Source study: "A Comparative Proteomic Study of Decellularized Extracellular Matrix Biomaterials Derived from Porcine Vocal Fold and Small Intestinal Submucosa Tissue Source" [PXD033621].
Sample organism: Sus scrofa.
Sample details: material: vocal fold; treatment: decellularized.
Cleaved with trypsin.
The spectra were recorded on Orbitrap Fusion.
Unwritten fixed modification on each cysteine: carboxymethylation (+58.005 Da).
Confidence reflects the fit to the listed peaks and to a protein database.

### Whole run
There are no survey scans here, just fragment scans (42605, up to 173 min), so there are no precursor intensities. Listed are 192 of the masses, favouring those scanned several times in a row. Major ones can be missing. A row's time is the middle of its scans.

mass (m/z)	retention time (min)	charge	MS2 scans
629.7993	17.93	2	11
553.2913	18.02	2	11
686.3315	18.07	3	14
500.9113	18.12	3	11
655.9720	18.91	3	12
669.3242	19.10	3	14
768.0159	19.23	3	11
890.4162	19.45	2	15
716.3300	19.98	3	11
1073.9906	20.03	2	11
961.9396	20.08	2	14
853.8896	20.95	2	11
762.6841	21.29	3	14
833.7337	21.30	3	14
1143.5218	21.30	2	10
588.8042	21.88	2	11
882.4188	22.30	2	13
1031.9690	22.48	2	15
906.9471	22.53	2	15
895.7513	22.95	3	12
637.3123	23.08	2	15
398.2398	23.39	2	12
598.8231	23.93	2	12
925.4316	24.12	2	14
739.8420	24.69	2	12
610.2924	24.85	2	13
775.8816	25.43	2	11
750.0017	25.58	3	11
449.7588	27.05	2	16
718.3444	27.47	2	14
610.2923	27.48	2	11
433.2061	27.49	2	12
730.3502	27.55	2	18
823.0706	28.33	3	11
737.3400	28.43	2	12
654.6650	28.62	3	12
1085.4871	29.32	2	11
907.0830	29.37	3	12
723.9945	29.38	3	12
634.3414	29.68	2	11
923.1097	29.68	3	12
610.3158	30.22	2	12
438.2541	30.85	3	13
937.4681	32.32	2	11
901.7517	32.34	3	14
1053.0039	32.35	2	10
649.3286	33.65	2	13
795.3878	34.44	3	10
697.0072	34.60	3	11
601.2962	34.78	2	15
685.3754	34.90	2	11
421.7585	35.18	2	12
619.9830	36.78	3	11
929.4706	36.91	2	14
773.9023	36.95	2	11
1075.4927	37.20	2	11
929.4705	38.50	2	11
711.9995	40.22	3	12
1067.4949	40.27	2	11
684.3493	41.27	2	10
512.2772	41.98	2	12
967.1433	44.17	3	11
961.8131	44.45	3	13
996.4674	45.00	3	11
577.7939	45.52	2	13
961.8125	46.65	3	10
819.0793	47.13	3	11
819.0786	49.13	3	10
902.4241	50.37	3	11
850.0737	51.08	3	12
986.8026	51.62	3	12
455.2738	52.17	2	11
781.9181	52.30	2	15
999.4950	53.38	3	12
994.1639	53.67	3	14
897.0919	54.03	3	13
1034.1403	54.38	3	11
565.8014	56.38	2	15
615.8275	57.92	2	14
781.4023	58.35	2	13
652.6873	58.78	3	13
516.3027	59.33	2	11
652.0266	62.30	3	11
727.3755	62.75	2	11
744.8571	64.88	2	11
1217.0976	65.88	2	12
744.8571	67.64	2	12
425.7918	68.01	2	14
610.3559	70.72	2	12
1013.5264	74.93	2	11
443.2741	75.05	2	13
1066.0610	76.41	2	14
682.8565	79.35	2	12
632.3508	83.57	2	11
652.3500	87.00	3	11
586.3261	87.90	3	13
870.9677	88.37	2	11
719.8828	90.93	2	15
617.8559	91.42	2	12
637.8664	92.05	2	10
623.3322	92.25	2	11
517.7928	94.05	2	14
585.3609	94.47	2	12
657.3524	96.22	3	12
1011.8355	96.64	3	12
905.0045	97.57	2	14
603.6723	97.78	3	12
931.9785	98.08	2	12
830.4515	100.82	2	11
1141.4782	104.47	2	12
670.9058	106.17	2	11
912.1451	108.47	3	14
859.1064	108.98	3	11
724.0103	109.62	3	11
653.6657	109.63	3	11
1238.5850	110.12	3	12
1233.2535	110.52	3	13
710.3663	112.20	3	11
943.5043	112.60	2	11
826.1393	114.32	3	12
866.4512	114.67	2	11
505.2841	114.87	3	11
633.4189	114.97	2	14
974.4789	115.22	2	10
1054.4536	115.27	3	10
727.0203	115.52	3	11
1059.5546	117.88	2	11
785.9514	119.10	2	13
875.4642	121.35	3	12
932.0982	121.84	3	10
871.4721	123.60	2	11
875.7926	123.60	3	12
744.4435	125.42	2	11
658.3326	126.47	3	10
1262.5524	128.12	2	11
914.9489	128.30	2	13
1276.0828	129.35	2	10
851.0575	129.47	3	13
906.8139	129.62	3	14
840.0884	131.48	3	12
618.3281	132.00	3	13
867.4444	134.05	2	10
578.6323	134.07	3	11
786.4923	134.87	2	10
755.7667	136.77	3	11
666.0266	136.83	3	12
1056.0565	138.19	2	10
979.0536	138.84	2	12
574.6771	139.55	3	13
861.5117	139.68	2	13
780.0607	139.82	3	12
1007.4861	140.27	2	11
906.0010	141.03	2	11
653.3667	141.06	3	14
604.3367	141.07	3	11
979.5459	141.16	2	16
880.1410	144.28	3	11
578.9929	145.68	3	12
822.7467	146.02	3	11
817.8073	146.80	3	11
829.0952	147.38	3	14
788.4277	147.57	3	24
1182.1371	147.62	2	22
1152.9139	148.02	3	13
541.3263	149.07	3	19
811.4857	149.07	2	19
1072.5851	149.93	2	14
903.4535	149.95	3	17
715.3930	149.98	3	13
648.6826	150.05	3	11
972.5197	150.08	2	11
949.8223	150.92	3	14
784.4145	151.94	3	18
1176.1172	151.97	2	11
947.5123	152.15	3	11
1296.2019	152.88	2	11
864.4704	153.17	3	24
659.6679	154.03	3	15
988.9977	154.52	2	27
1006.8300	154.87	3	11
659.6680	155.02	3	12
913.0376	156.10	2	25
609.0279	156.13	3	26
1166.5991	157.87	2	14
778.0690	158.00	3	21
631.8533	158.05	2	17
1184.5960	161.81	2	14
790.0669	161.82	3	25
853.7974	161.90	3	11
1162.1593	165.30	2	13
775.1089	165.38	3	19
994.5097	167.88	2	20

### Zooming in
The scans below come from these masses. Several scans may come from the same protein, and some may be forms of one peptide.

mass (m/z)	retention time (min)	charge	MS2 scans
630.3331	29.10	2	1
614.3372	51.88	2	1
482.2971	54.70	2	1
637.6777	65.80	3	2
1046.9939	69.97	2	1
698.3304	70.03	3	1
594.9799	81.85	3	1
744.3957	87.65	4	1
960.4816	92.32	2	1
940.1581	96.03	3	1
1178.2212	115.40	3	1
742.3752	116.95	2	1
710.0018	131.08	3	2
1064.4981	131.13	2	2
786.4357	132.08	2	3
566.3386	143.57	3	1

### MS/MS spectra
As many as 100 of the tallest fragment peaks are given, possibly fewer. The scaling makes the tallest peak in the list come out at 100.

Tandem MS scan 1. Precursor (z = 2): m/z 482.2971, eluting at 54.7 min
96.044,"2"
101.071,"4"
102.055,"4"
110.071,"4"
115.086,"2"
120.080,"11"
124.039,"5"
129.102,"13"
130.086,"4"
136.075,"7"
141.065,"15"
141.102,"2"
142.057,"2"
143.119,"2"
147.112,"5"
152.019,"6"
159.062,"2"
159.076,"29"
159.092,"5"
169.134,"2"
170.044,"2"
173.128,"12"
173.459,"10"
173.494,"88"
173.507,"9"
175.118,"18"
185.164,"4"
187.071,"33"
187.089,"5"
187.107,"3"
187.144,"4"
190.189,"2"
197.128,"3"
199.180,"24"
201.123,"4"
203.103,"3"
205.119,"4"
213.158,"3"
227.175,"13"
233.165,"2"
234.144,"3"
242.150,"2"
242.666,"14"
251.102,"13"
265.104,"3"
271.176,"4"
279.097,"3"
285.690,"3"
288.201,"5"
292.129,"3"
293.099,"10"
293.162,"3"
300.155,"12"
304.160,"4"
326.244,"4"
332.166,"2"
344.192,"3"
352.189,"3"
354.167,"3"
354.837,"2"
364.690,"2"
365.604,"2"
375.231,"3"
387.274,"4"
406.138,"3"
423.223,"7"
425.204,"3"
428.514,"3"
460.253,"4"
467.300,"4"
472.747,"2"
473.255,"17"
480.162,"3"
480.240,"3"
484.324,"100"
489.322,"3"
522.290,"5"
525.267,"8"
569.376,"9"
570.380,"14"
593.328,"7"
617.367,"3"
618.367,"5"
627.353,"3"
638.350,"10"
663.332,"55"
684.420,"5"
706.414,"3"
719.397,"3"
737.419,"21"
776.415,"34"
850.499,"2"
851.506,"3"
Annotation:
y(1): 147.112
y(2): 234.144
y(4): 525.267
y(5): 638.350
y(6): 737.419
y(7): 850.499
b(2): 227.175
b(3): 326.244
y(1)-H2O: 129.102
y(1)-NH3: 130.086
y(3)-H2O: 344.192
a(2): 199.180
imm(Q): 101.071
imm(Y): 136.075
ID: LLVLYQSK (probable)

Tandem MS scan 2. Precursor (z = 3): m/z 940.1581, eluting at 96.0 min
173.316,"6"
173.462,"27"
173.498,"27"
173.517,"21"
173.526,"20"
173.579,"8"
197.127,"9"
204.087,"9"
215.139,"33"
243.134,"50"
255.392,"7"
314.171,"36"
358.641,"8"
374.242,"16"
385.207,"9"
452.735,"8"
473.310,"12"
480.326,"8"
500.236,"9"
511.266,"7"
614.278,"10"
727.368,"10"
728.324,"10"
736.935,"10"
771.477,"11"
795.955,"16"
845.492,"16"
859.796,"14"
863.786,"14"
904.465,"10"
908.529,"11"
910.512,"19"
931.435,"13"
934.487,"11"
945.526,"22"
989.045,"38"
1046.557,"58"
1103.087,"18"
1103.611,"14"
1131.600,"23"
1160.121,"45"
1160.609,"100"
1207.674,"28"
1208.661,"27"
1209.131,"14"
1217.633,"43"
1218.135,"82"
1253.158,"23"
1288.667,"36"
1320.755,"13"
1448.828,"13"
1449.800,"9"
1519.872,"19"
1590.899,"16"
Annotation:
y(4): 374.242
y(5): 473.310
y(8): 771.477
y(9): 908.529
y(12): 1207.674
y(13): 1320.755
y(14): 1448.828
y(15): 1519.872
y(16): 1590.899
y(16)++: 795.955
y(17)++: 845.492
y(19)++: 945.526
y(20)++: 989.045
y(21)++: 1046.557
y(22)++: 1103.087
y(23)++: 1131.600
y(24)++: 1160.121
y(25)++: 1217.633
y(26)++: 1253.158
y(27)++: 1288.667
b(2): 243.134
b(3): 314.171
b(4): 385.207
b(5): 500.236
b(7): 614.278
b(8): 727.368
y(25)-NH3++: 1209.131
a(2): 215.139
p-NH3+++: 934.487
y(25)++ isotope: 1218.135
ID: LEAADGGLDSAEVAAQLGLEHQAVVGAVK (secure)

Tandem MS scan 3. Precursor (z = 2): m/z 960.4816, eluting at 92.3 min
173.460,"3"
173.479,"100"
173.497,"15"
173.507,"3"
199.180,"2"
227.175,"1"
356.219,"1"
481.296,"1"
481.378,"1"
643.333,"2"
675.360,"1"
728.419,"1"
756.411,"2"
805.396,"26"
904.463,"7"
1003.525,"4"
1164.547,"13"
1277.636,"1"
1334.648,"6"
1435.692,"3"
Annotation:
y(8): 805.396
y(9): 904.463
y(10): 1003.525
y(11): 1164.547
y(12): 1277.636
y(13): 1334.648
y(14): 1435.692
b(2): 227.175
b(3): 356.219
b(6): 643.333
b(7): 756.411
a(2): 199.180
a(7): 728.419
ID: LLEETGICVVPGSGFGQR (secure)

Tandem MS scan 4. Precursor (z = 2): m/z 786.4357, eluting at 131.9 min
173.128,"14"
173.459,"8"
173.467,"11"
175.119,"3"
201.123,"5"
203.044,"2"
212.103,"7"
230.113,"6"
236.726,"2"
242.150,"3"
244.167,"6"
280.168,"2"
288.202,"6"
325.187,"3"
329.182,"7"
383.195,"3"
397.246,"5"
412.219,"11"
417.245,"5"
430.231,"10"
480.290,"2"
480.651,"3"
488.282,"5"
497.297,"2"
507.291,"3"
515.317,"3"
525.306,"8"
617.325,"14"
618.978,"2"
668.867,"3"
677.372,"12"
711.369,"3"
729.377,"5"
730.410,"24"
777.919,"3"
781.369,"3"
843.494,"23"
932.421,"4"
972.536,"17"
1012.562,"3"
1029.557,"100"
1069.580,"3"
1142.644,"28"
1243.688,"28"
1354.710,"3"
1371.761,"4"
Annotation:
y(1): 175.119
y(2): 288.202
y(3): 417.245
y(4): 488.282
y(5): 617.325
y(6): 730.410
y(7): 843.494
y(8): 972.536
y(9): 1029.557
y(10): 1142.644
y(11): 1243.688
b(2): 201.123
b(3): 329.182
b(4): 430.231
b(7): 729.377
y(12)-NH3: 1354.710
y(12)-H2O++: 677.372
b(4)-H2O: 412.219
b(5)-H2O: 525.306
b(7)-H2O: 711.369
a(2): 173.128
p-NH3++: 777.919
int QT-H2O: 212.103
int QT: 230.113
int LQ: 242.150
ID: SLQTLGEIIEAELR (secure)

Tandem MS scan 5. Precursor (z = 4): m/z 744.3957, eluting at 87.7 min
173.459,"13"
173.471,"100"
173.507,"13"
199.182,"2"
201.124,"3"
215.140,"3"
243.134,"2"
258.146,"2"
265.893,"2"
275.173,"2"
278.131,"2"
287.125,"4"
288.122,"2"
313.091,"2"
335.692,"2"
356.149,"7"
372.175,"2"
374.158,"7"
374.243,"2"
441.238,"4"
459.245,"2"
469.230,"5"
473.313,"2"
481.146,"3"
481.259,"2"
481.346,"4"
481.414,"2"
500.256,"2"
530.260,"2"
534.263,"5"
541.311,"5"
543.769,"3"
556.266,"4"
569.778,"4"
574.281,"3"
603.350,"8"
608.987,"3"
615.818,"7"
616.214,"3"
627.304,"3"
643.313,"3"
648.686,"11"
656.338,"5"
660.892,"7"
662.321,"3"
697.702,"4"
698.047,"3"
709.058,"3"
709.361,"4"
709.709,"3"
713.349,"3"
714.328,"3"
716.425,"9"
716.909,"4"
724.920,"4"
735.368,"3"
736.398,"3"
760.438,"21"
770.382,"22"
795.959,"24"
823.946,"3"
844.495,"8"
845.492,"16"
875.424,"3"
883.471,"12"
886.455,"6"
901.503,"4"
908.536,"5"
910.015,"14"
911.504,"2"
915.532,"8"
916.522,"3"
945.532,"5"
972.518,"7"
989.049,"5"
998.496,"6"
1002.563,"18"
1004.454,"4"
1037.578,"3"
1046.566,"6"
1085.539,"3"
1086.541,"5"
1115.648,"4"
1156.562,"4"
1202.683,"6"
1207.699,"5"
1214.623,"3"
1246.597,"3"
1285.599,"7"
Relative to scan 2, the neutral mass is about 156.10 Da heavier. The peaks in common include that scan's y(5), y(9), y(12), y(16)++, y(17)++, y(19)++, y(20)++ and y(21)++. Shifted by that mass: scan 2's b(4) to 541.311 (b(5) here), b(5) to 656.338 (b(6) here), b(7) to 770.382 (b(8) here), b(8) to 883.471 (b(9) here).
Annotation:
y(4): 374.243
y(5): 473.313
y(9): 908.536
y(10): 1037.578
y(12): 1207.699
y(13)++: 660.892
y(14)++: 724.920
y(15)++: 760.438
y(16)++: 795.959
y(17)++: 845.492
y(18)++: 910.015
y(19)++: 945.532
y(20)++: 989.049
y(21)++: 1046.566
y(21)+++: 698.047
b(5): 541.311
b(6): 656.338
b(7): 713.349
b(8): 770.382
b(9): 883.471
b(10): 998.496
b(11): 1085.539
b(12): 1156.562
b(13): 1285.599
b(13)++: 643.313
b(22)+++: 735.368
y(18)-NH3++: 901.503
b(11)-H2O++: 534.263
b(12)-H2O++: 569.778
int SAE: 288.122
ID: RLEAADGGLDSAEVAAQLGLEHQAVVGAVK (secure)

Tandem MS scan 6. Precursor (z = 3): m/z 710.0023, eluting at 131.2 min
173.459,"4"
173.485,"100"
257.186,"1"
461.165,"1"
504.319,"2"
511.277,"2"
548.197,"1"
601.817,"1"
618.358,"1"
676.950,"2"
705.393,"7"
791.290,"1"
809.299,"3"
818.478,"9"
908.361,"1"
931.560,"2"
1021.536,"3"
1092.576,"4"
Annotation:
y(4): 504.319
y(5): 618.358
y(6): 705.393
y(7): 818.478
y(8): 931.560
y(9): 1092.576
b(7): 809.299
b(8): 908.361
y(10)-H2O++: 601.817
b(4)-H2O: 461.165
b(5)-H2O: 548.197
b(7)-H2O: 791.290
ID: ESDFSQDVQCIISNPLFK (probable)

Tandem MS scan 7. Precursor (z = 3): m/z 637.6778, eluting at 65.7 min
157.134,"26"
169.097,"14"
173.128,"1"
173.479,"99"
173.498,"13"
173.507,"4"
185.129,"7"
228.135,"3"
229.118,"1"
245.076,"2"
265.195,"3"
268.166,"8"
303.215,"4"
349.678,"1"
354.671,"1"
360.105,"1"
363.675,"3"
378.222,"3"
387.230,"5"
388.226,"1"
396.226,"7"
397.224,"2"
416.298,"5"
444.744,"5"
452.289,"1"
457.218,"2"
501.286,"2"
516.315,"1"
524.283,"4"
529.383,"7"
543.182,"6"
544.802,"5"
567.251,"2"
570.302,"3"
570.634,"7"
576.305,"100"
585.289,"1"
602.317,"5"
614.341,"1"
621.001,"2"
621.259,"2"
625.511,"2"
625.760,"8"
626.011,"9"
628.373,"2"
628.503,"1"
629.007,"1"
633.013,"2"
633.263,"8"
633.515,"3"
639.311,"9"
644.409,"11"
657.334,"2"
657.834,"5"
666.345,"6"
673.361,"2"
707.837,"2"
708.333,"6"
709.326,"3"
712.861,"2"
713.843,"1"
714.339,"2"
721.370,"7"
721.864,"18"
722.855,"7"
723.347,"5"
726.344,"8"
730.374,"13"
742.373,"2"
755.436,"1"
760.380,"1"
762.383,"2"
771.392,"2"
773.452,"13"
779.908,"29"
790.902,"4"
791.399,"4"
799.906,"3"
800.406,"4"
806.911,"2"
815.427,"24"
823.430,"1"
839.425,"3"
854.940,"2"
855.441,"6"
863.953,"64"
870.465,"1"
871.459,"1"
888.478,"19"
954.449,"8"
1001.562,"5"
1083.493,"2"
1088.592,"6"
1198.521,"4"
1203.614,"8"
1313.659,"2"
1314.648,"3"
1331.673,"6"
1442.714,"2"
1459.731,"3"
Annotation:
y(2): 303.215
y(3): 416.298
y(4): 529.383
y(4)++: 265.195
y(5): 644.409
y(6): 773.452
y(6)++: 387.230
y(7): 888.478
y(7)++: 444.744
y(8): 1001.562
y(8)++: 501.286
y(9): 1088.592
y(9)++: 544.802
y(10): 1203.614
y(10)++: 602.317
y(11): 1331.673
y(11)++: 666.345
y(12): 1459.731
y(12)++: 730.374
y(13)++: 779.908
y(14)++: 815.427
y(15)++: 863.953
y(15)+++: 576.305
b(2): 185.129
b(5): 452.289
b(8): 823.430
y(6)-H2O: 755.436
y(6)-H2O++: 378.222
y(7)-H2O: 870.465
y(7)-NH3: 871.459
y(11)-NH3: 1314.648
y(11)-H2O++: 657.334
y(11)-NH3++: 657.834
y(12)-NH3: 1442.714
y(12)-H2O++: 721.370
y(12)-NH3++: 721.864
y(13)-NH3++: 771.392
y(14)-NH3++: 806.911
y(15)-H2O++: 854.940
y(15)-NH3++: 855.441
a(2): 157.134
int PA: 169.097
int VQ: 228.135
int LD: 229.118
int DE: 245.076
int PAV: 268.166
int DED: 360.105
int PAVQ: 396.226
int PAVQQ: 524.283
int PAVQQD: 639.311
ID: ALPAVQQDSLDEDLIRK (secure)

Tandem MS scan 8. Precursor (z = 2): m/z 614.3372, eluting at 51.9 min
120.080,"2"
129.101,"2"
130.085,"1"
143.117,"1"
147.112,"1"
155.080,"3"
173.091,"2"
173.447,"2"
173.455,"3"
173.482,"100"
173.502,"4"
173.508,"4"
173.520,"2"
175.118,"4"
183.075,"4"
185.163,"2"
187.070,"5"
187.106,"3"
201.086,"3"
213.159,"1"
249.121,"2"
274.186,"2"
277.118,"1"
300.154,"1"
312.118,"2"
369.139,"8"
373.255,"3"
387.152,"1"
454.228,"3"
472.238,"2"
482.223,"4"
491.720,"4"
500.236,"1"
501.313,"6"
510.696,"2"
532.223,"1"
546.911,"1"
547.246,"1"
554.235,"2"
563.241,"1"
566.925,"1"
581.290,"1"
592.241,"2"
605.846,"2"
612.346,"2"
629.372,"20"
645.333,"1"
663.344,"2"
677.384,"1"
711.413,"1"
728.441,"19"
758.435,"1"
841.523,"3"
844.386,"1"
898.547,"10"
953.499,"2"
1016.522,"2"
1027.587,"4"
Annotation:
y(1): 175.118
y(2): 274.186
y(3): 373.255
y(4): 501.313
y(5): 629.372
y(6): 728.441
y(7): 841.523
y(8): 898.547
y(9): 1027.587
b(2): 201.086
b(4): 387.152
b(5): 500.236
y(5)-NH3: 612.346
y(6)-NH3: 711.413
b(2)-H2O: 183.075
b(3)-H2O: 312.118
b(4)-H2O: 369.139
b(5)-H2O: 482.223
b(6)-H2O: 581.290
a(2): 173.091
a(5): 472.238
int EGL: 300.154
ID: EAEGLVQQVVR (secure)

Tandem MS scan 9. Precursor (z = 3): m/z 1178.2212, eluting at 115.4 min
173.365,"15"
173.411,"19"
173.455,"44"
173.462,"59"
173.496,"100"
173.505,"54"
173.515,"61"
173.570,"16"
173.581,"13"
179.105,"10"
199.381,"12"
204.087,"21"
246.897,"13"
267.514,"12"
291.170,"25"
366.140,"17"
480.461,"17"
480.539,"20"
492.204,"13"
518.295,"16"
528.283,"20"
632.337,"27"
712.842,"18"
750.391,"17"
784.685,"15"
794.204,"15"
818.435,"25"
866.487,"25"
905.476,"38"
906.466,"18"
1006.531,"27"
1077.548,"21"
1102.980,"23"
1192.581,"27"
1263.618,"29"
Annotation:
y(3): 291.170
y(5): 518.295
y(6): 632.337
y(8): 818.435
y(9): 905.476
y(10): 1006.531
y(11): 1077.548
y(12): 1192.581
y(13): 1263.618
b(4): 528.283
b(7): 866.487
ID: WLVEPQIDDPSSSLEEVTDEADATSSVNNLGSK (probable)

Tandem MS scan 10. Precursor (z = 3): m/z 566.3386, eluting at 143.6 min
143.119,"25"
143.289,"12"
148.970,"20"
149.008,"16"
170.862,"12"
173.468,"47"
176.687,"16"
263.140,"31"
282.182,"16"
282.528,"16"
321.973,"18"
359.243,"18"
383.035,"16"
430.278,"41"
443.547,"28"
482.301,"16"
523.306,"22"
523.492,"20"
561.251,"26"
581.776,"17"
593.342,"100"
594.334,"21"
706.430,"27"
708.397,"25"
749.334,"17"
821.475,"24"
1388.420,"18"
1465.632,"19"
Annotation:
y(3): 359.243
y(4): 430.278
y(5): 593.342
y(6): 706.430
y(9)++: 523.306
a(2): 143.119
int IPA: 282.182
int PALLS: 482.301
ID: GIPALLSPELLYALAR (probable)

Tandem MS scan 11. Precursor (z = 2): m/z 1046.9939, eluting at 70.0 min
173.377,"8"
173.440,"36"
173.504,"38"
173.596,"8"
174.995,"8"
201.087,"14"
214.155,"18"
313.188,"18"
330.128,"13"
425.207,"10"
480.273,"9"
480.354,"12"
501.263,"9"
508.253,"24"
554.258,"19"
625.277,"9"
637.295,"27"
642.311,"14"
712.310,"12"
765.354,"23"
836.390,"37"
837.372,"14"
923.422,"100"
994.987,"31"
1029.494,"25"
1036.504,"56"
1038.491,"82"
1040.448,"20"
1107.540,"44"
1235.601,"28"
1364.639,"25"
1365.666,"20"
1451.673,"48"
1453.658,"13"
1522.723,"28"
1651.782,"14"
Annotation:
y(4): 508.253
y(5): 637.295
y(6): 765.354
y(7): 836.390
y(8): 923.422
y(9): 1036.504
y(10): 1107.540
y(11): 1235.601
y(12): 1364.639
y(13): 1451.673
y(14): 1522.723
y(15): 1651.782
b(3): 313.188
b(6): 642.311
b(4)-NH3: 425.207
b(6)-NH3: 625.277
b(7)-NH3: 712.310
b(10)-NH3: 1040.448
a(2): 214.155
p-NH3++: 1038.491
int AE: 201.087
int AEE: 330.128
ID: QLAEEASEQALSAQEGFER (secure)

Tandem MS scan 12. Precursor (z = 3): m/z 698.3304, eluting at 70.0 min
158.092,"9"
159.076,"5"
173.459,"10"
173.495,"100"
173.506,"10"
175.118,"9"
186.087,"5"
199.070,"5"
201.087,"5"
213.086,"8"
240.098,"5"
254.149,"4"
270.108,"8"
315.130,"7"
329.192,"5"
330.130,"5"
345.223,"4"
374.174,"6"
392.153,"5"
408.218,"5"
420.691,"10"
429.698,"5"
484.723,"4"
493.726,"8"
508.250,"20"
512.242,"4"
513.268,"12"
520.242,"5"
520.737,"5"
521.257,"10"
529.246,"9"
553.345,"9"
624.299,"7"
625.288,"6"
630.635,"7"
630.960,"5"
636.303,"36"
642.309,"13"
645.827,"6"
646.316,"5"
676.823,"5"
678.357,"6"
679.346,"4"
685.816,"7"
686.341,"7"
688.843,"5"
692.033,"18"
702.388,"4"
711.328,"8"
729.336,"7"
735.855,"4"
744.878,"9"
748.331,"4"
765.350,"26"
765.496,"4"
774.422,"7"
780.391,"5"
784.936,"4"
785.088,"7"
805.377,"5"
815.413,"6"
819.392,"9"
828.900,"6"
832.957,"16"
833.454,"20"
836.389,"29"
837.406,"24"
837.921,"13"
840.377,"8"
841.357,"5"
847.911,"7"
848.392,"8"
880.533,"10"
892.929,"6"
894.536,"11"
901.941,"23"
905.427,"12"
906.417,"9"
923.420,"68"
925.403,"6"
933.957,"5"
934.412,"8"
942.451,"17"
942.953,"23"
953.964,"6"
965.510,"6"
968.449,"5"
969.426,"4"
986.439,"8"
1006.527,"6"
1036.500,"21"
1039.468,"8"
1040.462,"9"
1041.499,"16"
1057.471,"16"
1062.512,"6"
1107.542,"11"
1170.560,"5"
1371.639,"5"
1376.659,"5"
The same neutral mass as scan 11, in a different charge state and at about the same time. Shared peaks include scan 11's b(6), y(4), y(6), y(7), y(8), y(9) and y(10).
Annotation:
y(1): 175.118
y(4): 508.250
y(6): 765.350
y(7): 836.389
y(8): 923.420
y(9): 1036.500
y(10): 1107.542
b(6): 642.309
b(7): 729.336
b(9): 986.439
b(10): 1057.471
b(11): 1170.560
y(1)-NH3: 158.092
y(6)-NH3: 748.331
y(6)-H2O++: 374.174
b(6)-H2O: 624.299
b(6)-NH3: 625.288
b(7)-H2O: 711.328
b(8)-H2O: 840.377
b(8)-NH3: 841.357
b(10)-H2O: 1039.468
int QEG: 315.130
int AEE: 330.130
b(10)-H2O isotope: 1040.462
ID: QLAEEASEQALSAQEGFER (secure)

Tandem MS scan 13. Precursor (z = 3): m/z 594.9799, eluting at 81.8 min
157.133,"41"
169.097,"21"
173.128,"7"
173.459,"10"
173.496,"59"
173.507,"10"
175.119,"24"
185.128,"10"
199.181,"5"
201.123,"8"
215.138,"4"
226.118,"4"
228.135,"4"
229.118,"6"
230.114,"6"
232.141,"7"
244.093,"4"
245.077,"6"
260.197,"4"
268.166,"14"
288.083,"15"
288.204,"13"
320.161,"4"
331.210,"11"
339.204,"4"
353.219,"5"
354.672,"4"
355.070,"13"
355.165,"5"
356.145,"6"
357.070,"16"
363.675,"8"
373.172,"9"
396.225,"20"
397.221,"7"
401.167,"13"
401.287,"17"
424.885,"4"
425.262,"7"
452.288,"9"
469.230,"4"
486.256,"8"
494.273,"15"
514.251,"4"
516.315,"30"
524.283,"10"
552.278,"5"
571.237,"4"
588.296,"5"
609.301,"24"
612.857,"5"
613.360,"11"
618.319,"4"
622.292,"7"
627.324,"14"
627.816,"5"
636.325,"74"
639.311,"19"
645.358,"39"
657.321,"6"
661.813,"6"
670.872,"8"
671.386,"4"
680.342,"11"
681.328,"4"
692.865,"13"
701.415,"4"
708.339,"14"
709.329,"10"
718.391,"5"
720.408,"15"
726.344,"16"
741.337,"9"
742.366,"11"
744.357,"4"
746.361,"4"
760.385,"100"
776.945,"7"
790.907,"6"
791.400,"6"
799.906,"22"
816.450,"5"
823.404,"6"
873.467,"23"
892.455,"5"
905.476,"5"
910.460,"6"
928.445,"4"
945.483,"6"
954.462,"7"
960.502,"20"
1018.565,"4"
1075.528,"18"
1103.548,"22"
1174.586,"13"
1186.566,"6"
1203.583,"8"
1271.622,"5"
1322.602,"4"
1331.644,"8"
Against scan 7, this peptide measures about 128.09 Da lighter. Shared peaks include that scan's b(2) and b(5). Shifted by that mass: scan 7's y(2) to 175.119 (y(1) here), y(3) to 288.204 (y(2) here), y(4) to 401.287 (y(3) here), y(5) to 516.315 (y(4) here), y(6) to 645.358 (y(5) here).
Annotation:
y(1): 175.119
y(2): 288.204
y(3): 401.287
y(4): 516.315
y(5): 645.358
y(6): 760.385
y(7): 873.467
y(8): 960.502
y(9): 1075.528
y(10): 1203.583
y(11): 1331.644
y(14)++: 799.906
b(2): 185.128
b(4): 353.219
b(5): 452.288
b(9): 910.460
y(10)-NH3: 1186.566
y(11)-H2O++: 657.321
y(14)-H2O++: 790.907
y(14)-NH3++: 791.400
b(9)-H2O: 892.455
a(2): 157.133
int PAV: 268.166
int PAVQ: 396.225
int PAVQQ: 524.283
int PAVQQD: 639.311
ID: ALPAVQQDSLDEDLIR (secure)

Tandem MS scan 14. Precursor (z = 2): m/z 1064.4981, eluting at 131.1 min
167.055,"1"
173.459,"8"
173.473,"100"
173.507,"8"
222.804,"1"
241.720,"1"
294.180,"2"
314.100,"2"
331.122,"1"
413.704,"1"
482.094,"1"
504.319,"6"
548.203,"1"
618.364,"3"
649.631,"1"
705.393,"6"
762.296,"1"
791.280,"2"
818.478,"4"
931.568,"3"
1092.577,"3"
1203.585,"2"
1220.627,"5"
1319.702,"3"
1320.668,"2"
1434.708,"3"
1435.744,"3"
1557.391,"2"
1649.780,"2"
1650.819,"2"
The same neutral mass as scan 6, in a different charge state and at about the same time. The peaks in common include scan 6's y(4), y(5), y(6), y(7), y(8) and y(9).
Annotation:
y(2): 294.180
y(4): 504.319
y(5): 618.364
y(6): 705.393
y(7): 818.478
y(8): 931.568
y(9): 1092.577
y(10): 1220.627
y(11): 1319.702
y(12): 1434.708
y(10)-NH3: 1203.585
b(3)-H2O: 314.100
b(5)-H2O: 548.203
b(7)-H2O: 791.280
int SQD: 331.122
ID: ESDFSQDVQCIISNPLFK (secure)

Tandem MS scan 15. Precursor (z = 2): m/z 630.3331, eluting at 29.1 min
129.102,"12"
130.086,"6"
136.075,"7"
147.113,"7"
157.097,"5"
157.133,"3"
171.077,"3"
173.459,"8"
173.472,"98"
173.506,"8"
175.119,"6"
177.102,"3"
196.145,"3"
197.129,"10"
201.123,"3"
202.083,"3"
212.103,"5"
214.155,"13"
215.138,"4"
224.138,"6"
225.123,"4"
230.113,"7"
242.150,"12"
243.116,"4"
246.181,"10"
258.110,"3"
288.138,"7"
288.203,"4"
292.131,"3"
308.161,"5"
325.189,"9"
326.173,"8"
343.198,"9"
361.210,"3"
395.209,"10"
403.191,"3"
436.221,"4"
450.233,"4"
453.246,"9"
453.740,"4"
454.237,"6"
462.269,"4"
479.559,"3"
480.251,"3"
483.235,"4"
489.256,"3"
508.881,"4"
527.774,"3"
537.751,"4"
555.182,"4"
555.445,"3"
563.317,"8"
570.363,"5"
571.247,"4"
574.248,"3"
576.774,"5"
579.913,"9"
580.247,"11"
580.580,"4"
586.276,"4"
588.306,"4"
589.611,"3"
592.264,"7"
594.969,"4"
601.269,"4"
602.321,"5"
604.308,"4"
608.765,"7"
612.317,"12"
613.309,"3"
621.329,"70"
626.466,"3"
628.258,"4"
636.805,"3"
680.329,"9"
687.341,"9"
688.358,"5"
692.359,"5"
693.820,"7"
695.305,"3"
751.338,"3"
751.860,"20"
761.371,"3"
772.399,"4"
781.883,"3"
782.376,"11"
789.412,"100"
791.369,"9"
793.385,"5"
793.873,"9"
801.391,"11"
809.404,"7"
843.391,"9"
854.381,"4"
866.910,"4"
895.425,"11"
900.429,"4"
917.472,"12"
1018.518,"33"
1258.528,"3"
Annotation:
y(1): 175.119
y(4): 462.269
y(5): 563.317
y(6): 692.359
y(7): 789.412
y(7)++: 395.209
y(8): 917.472
y(9): 1018.518
b(2): 242.150
b(3): 343.198
y(8)-H2O++: 450.233
b(2)-H2O: 224.138
b(2)-NH3: 225.123
b(3)-H2O: 325.189
b(3)-NH3: 326.173
b(4)-H2O: 453.246
b(6)-NH3: 680.329
a(2): 214.155
p-H2O++: 621.329
ID: QLTQPETSLSR (secure)

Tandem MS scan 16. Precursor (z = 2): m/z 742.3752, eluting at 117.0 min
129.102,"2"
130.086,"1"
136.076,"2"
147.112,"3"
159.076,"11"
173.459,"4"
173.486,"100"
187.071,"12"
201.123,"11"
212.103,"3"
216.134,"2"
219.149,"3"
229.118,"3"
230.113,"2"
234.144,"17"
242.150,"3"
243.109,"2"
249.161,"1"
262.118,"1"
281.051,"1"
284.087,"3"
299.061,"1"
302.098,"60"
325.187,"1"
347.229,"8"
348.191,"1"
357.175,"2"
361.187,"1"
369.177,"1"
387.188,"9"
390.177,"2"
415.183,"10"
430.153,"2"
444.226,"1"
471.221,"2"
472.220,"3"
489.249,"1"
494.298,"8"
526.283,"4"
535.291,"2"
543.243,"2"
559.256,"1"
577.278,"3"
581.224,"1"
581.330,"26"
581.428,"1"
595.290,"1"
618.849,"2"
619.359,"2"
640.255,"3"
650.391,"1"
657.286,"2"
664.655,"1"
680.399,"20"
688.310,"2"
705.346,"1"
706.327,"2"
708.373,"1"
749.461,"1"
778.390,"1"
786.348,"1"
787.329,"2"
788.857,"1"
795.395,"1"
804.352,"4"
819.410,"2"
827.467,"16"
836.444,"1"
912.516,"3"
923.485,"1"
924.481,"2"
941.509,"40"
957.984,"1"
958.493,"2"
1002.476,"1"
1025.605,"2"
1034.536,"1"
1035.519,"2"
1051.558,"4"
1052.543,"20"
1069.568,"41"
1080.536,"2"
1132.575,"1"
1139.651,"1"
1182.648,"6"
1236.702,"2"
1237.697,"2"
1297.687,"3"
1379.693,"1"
Annotation:
y(1): 147.112
y(2): 234.144
y(3): 347.229
y(4): 494.298
y(5): 581.330
y(6): 680.399
y(7): 827.467
y(8): 941.509
y(9): 1069.568
y(9)++: 535.291
y(10): 1182.648
y(11): 1297.687
b(2): 187.071
b(3): 302.098
b(4): 415.183
b(5): 543.243
b(6): 657.286
b(7): 804.352
y(1)-H2O: 129.102
y(1)-NH3: 130.086
y(2)-H2O: 216.134
y(8)-NH3: 924.481
y(9)-H2O: 1051.558
y(9)-NH3: 1052.543
y(9)-H2O++: 526.283
b(3)-H2O: 284.087
b(6)-NH3: 640.255
b(7)-H2O: 786.348
b(7)-NH3: 787.329
a(2): 159.076
a(4): 387.188
int IS: 201.123
int DI: 229.118
int IQ: 242.150
int QN: 243.109
int NF: 262.118
int SFI: 348.191
int DIQ: 357.175
int NFV: 361.187
int QNF: 390.177
int DIQN: 471.221
int QNFV: 489.249
ID: DADIQNFVSFISK (secure)

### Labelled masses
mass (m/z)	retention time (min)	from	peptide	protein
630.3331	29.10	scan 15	QLTQPETSLSR	Drebrin-like protein (A0A8D0QNV0)
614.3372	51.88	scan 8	EAEGLVQQVVR	Laminin subunit beta-3 (A0A4X1THV0)
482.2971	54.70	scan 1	LLVLYQSK	Laminin subunit beta-3 (A0A4X1THV0)
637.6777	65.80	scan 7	ALPAVQQDSLDEDLIRK	UBA1
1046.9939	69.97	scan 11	QLAEEASEQALSAQEGFER	Laminin subunit beta-3 (A0A4X1THV0)
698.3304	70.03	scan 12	QLAEEASEQALSAQEGFER	Laminin subunit beta-3 (A0A4X1THV0)
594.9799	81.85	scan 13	ALPAVQQDSLDEDLIR	UBA1
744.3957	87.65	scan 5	RLEAADGGLDSAEVAAQLGLEHQAVVGAVK	FARSA
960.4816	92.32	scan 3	LLEETGICVVPGSGFGQR	alanine transaminase (A0A8D2C4W2)
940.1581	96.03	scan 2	LEAADGGLDSAEVAAQLGLEHQAVVGAVK	FARSA
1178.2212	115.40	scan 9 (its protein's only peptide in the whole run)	WLVEPQIDDPSSSLEEVTDEADATSSVNNLGSK	Endonuclease domain-containing 1 protein (A0A8D0SAZ0) (rests on one peptide)
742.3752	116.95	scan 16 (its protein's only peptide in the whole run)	DADIQNFVSFISK	ECI1 (rests on one peptide)
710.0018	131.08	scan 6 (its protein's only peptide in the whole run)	ESDFSQDVQCIISNPLFK	CD58 molecule (A0A8D1ZDS1) (rests on one peptide)
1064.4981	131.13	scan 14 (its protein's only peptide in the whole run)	ESDFSQDVQCIISNPLFK	CD58 molecule (A0A8D1ZDS1) (rests on one peptide)
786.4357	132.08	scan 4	SLQTLGEIIEAELR	FARSA
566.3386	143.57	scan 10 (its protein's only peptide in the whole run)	GIPALLSPELLYALAR	FUOM (rests on one peptide)

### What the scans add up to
- Scans 1, 8, 11 and 12: 3 peptides of Laminin subunit beta-3 (A0A4X1THV0). These scans cover residues 693-700, 749-759 and 1063-1081 of its 1173 residues.
- Scans 2, 4 and 5: 3 peptides of Phenylalanine--tRNA ligase alpha subunit (FARSA, A0A8D1XVD5). These scans cover residues 13-56 of its 544 residues.
- Scans 7 and 13: 2 peptides of Ubiquitin-like modifier-activating enzyme 1 (UBA1, A0A5K1U589). These scans cover residues 392-408 of its 1081 residues.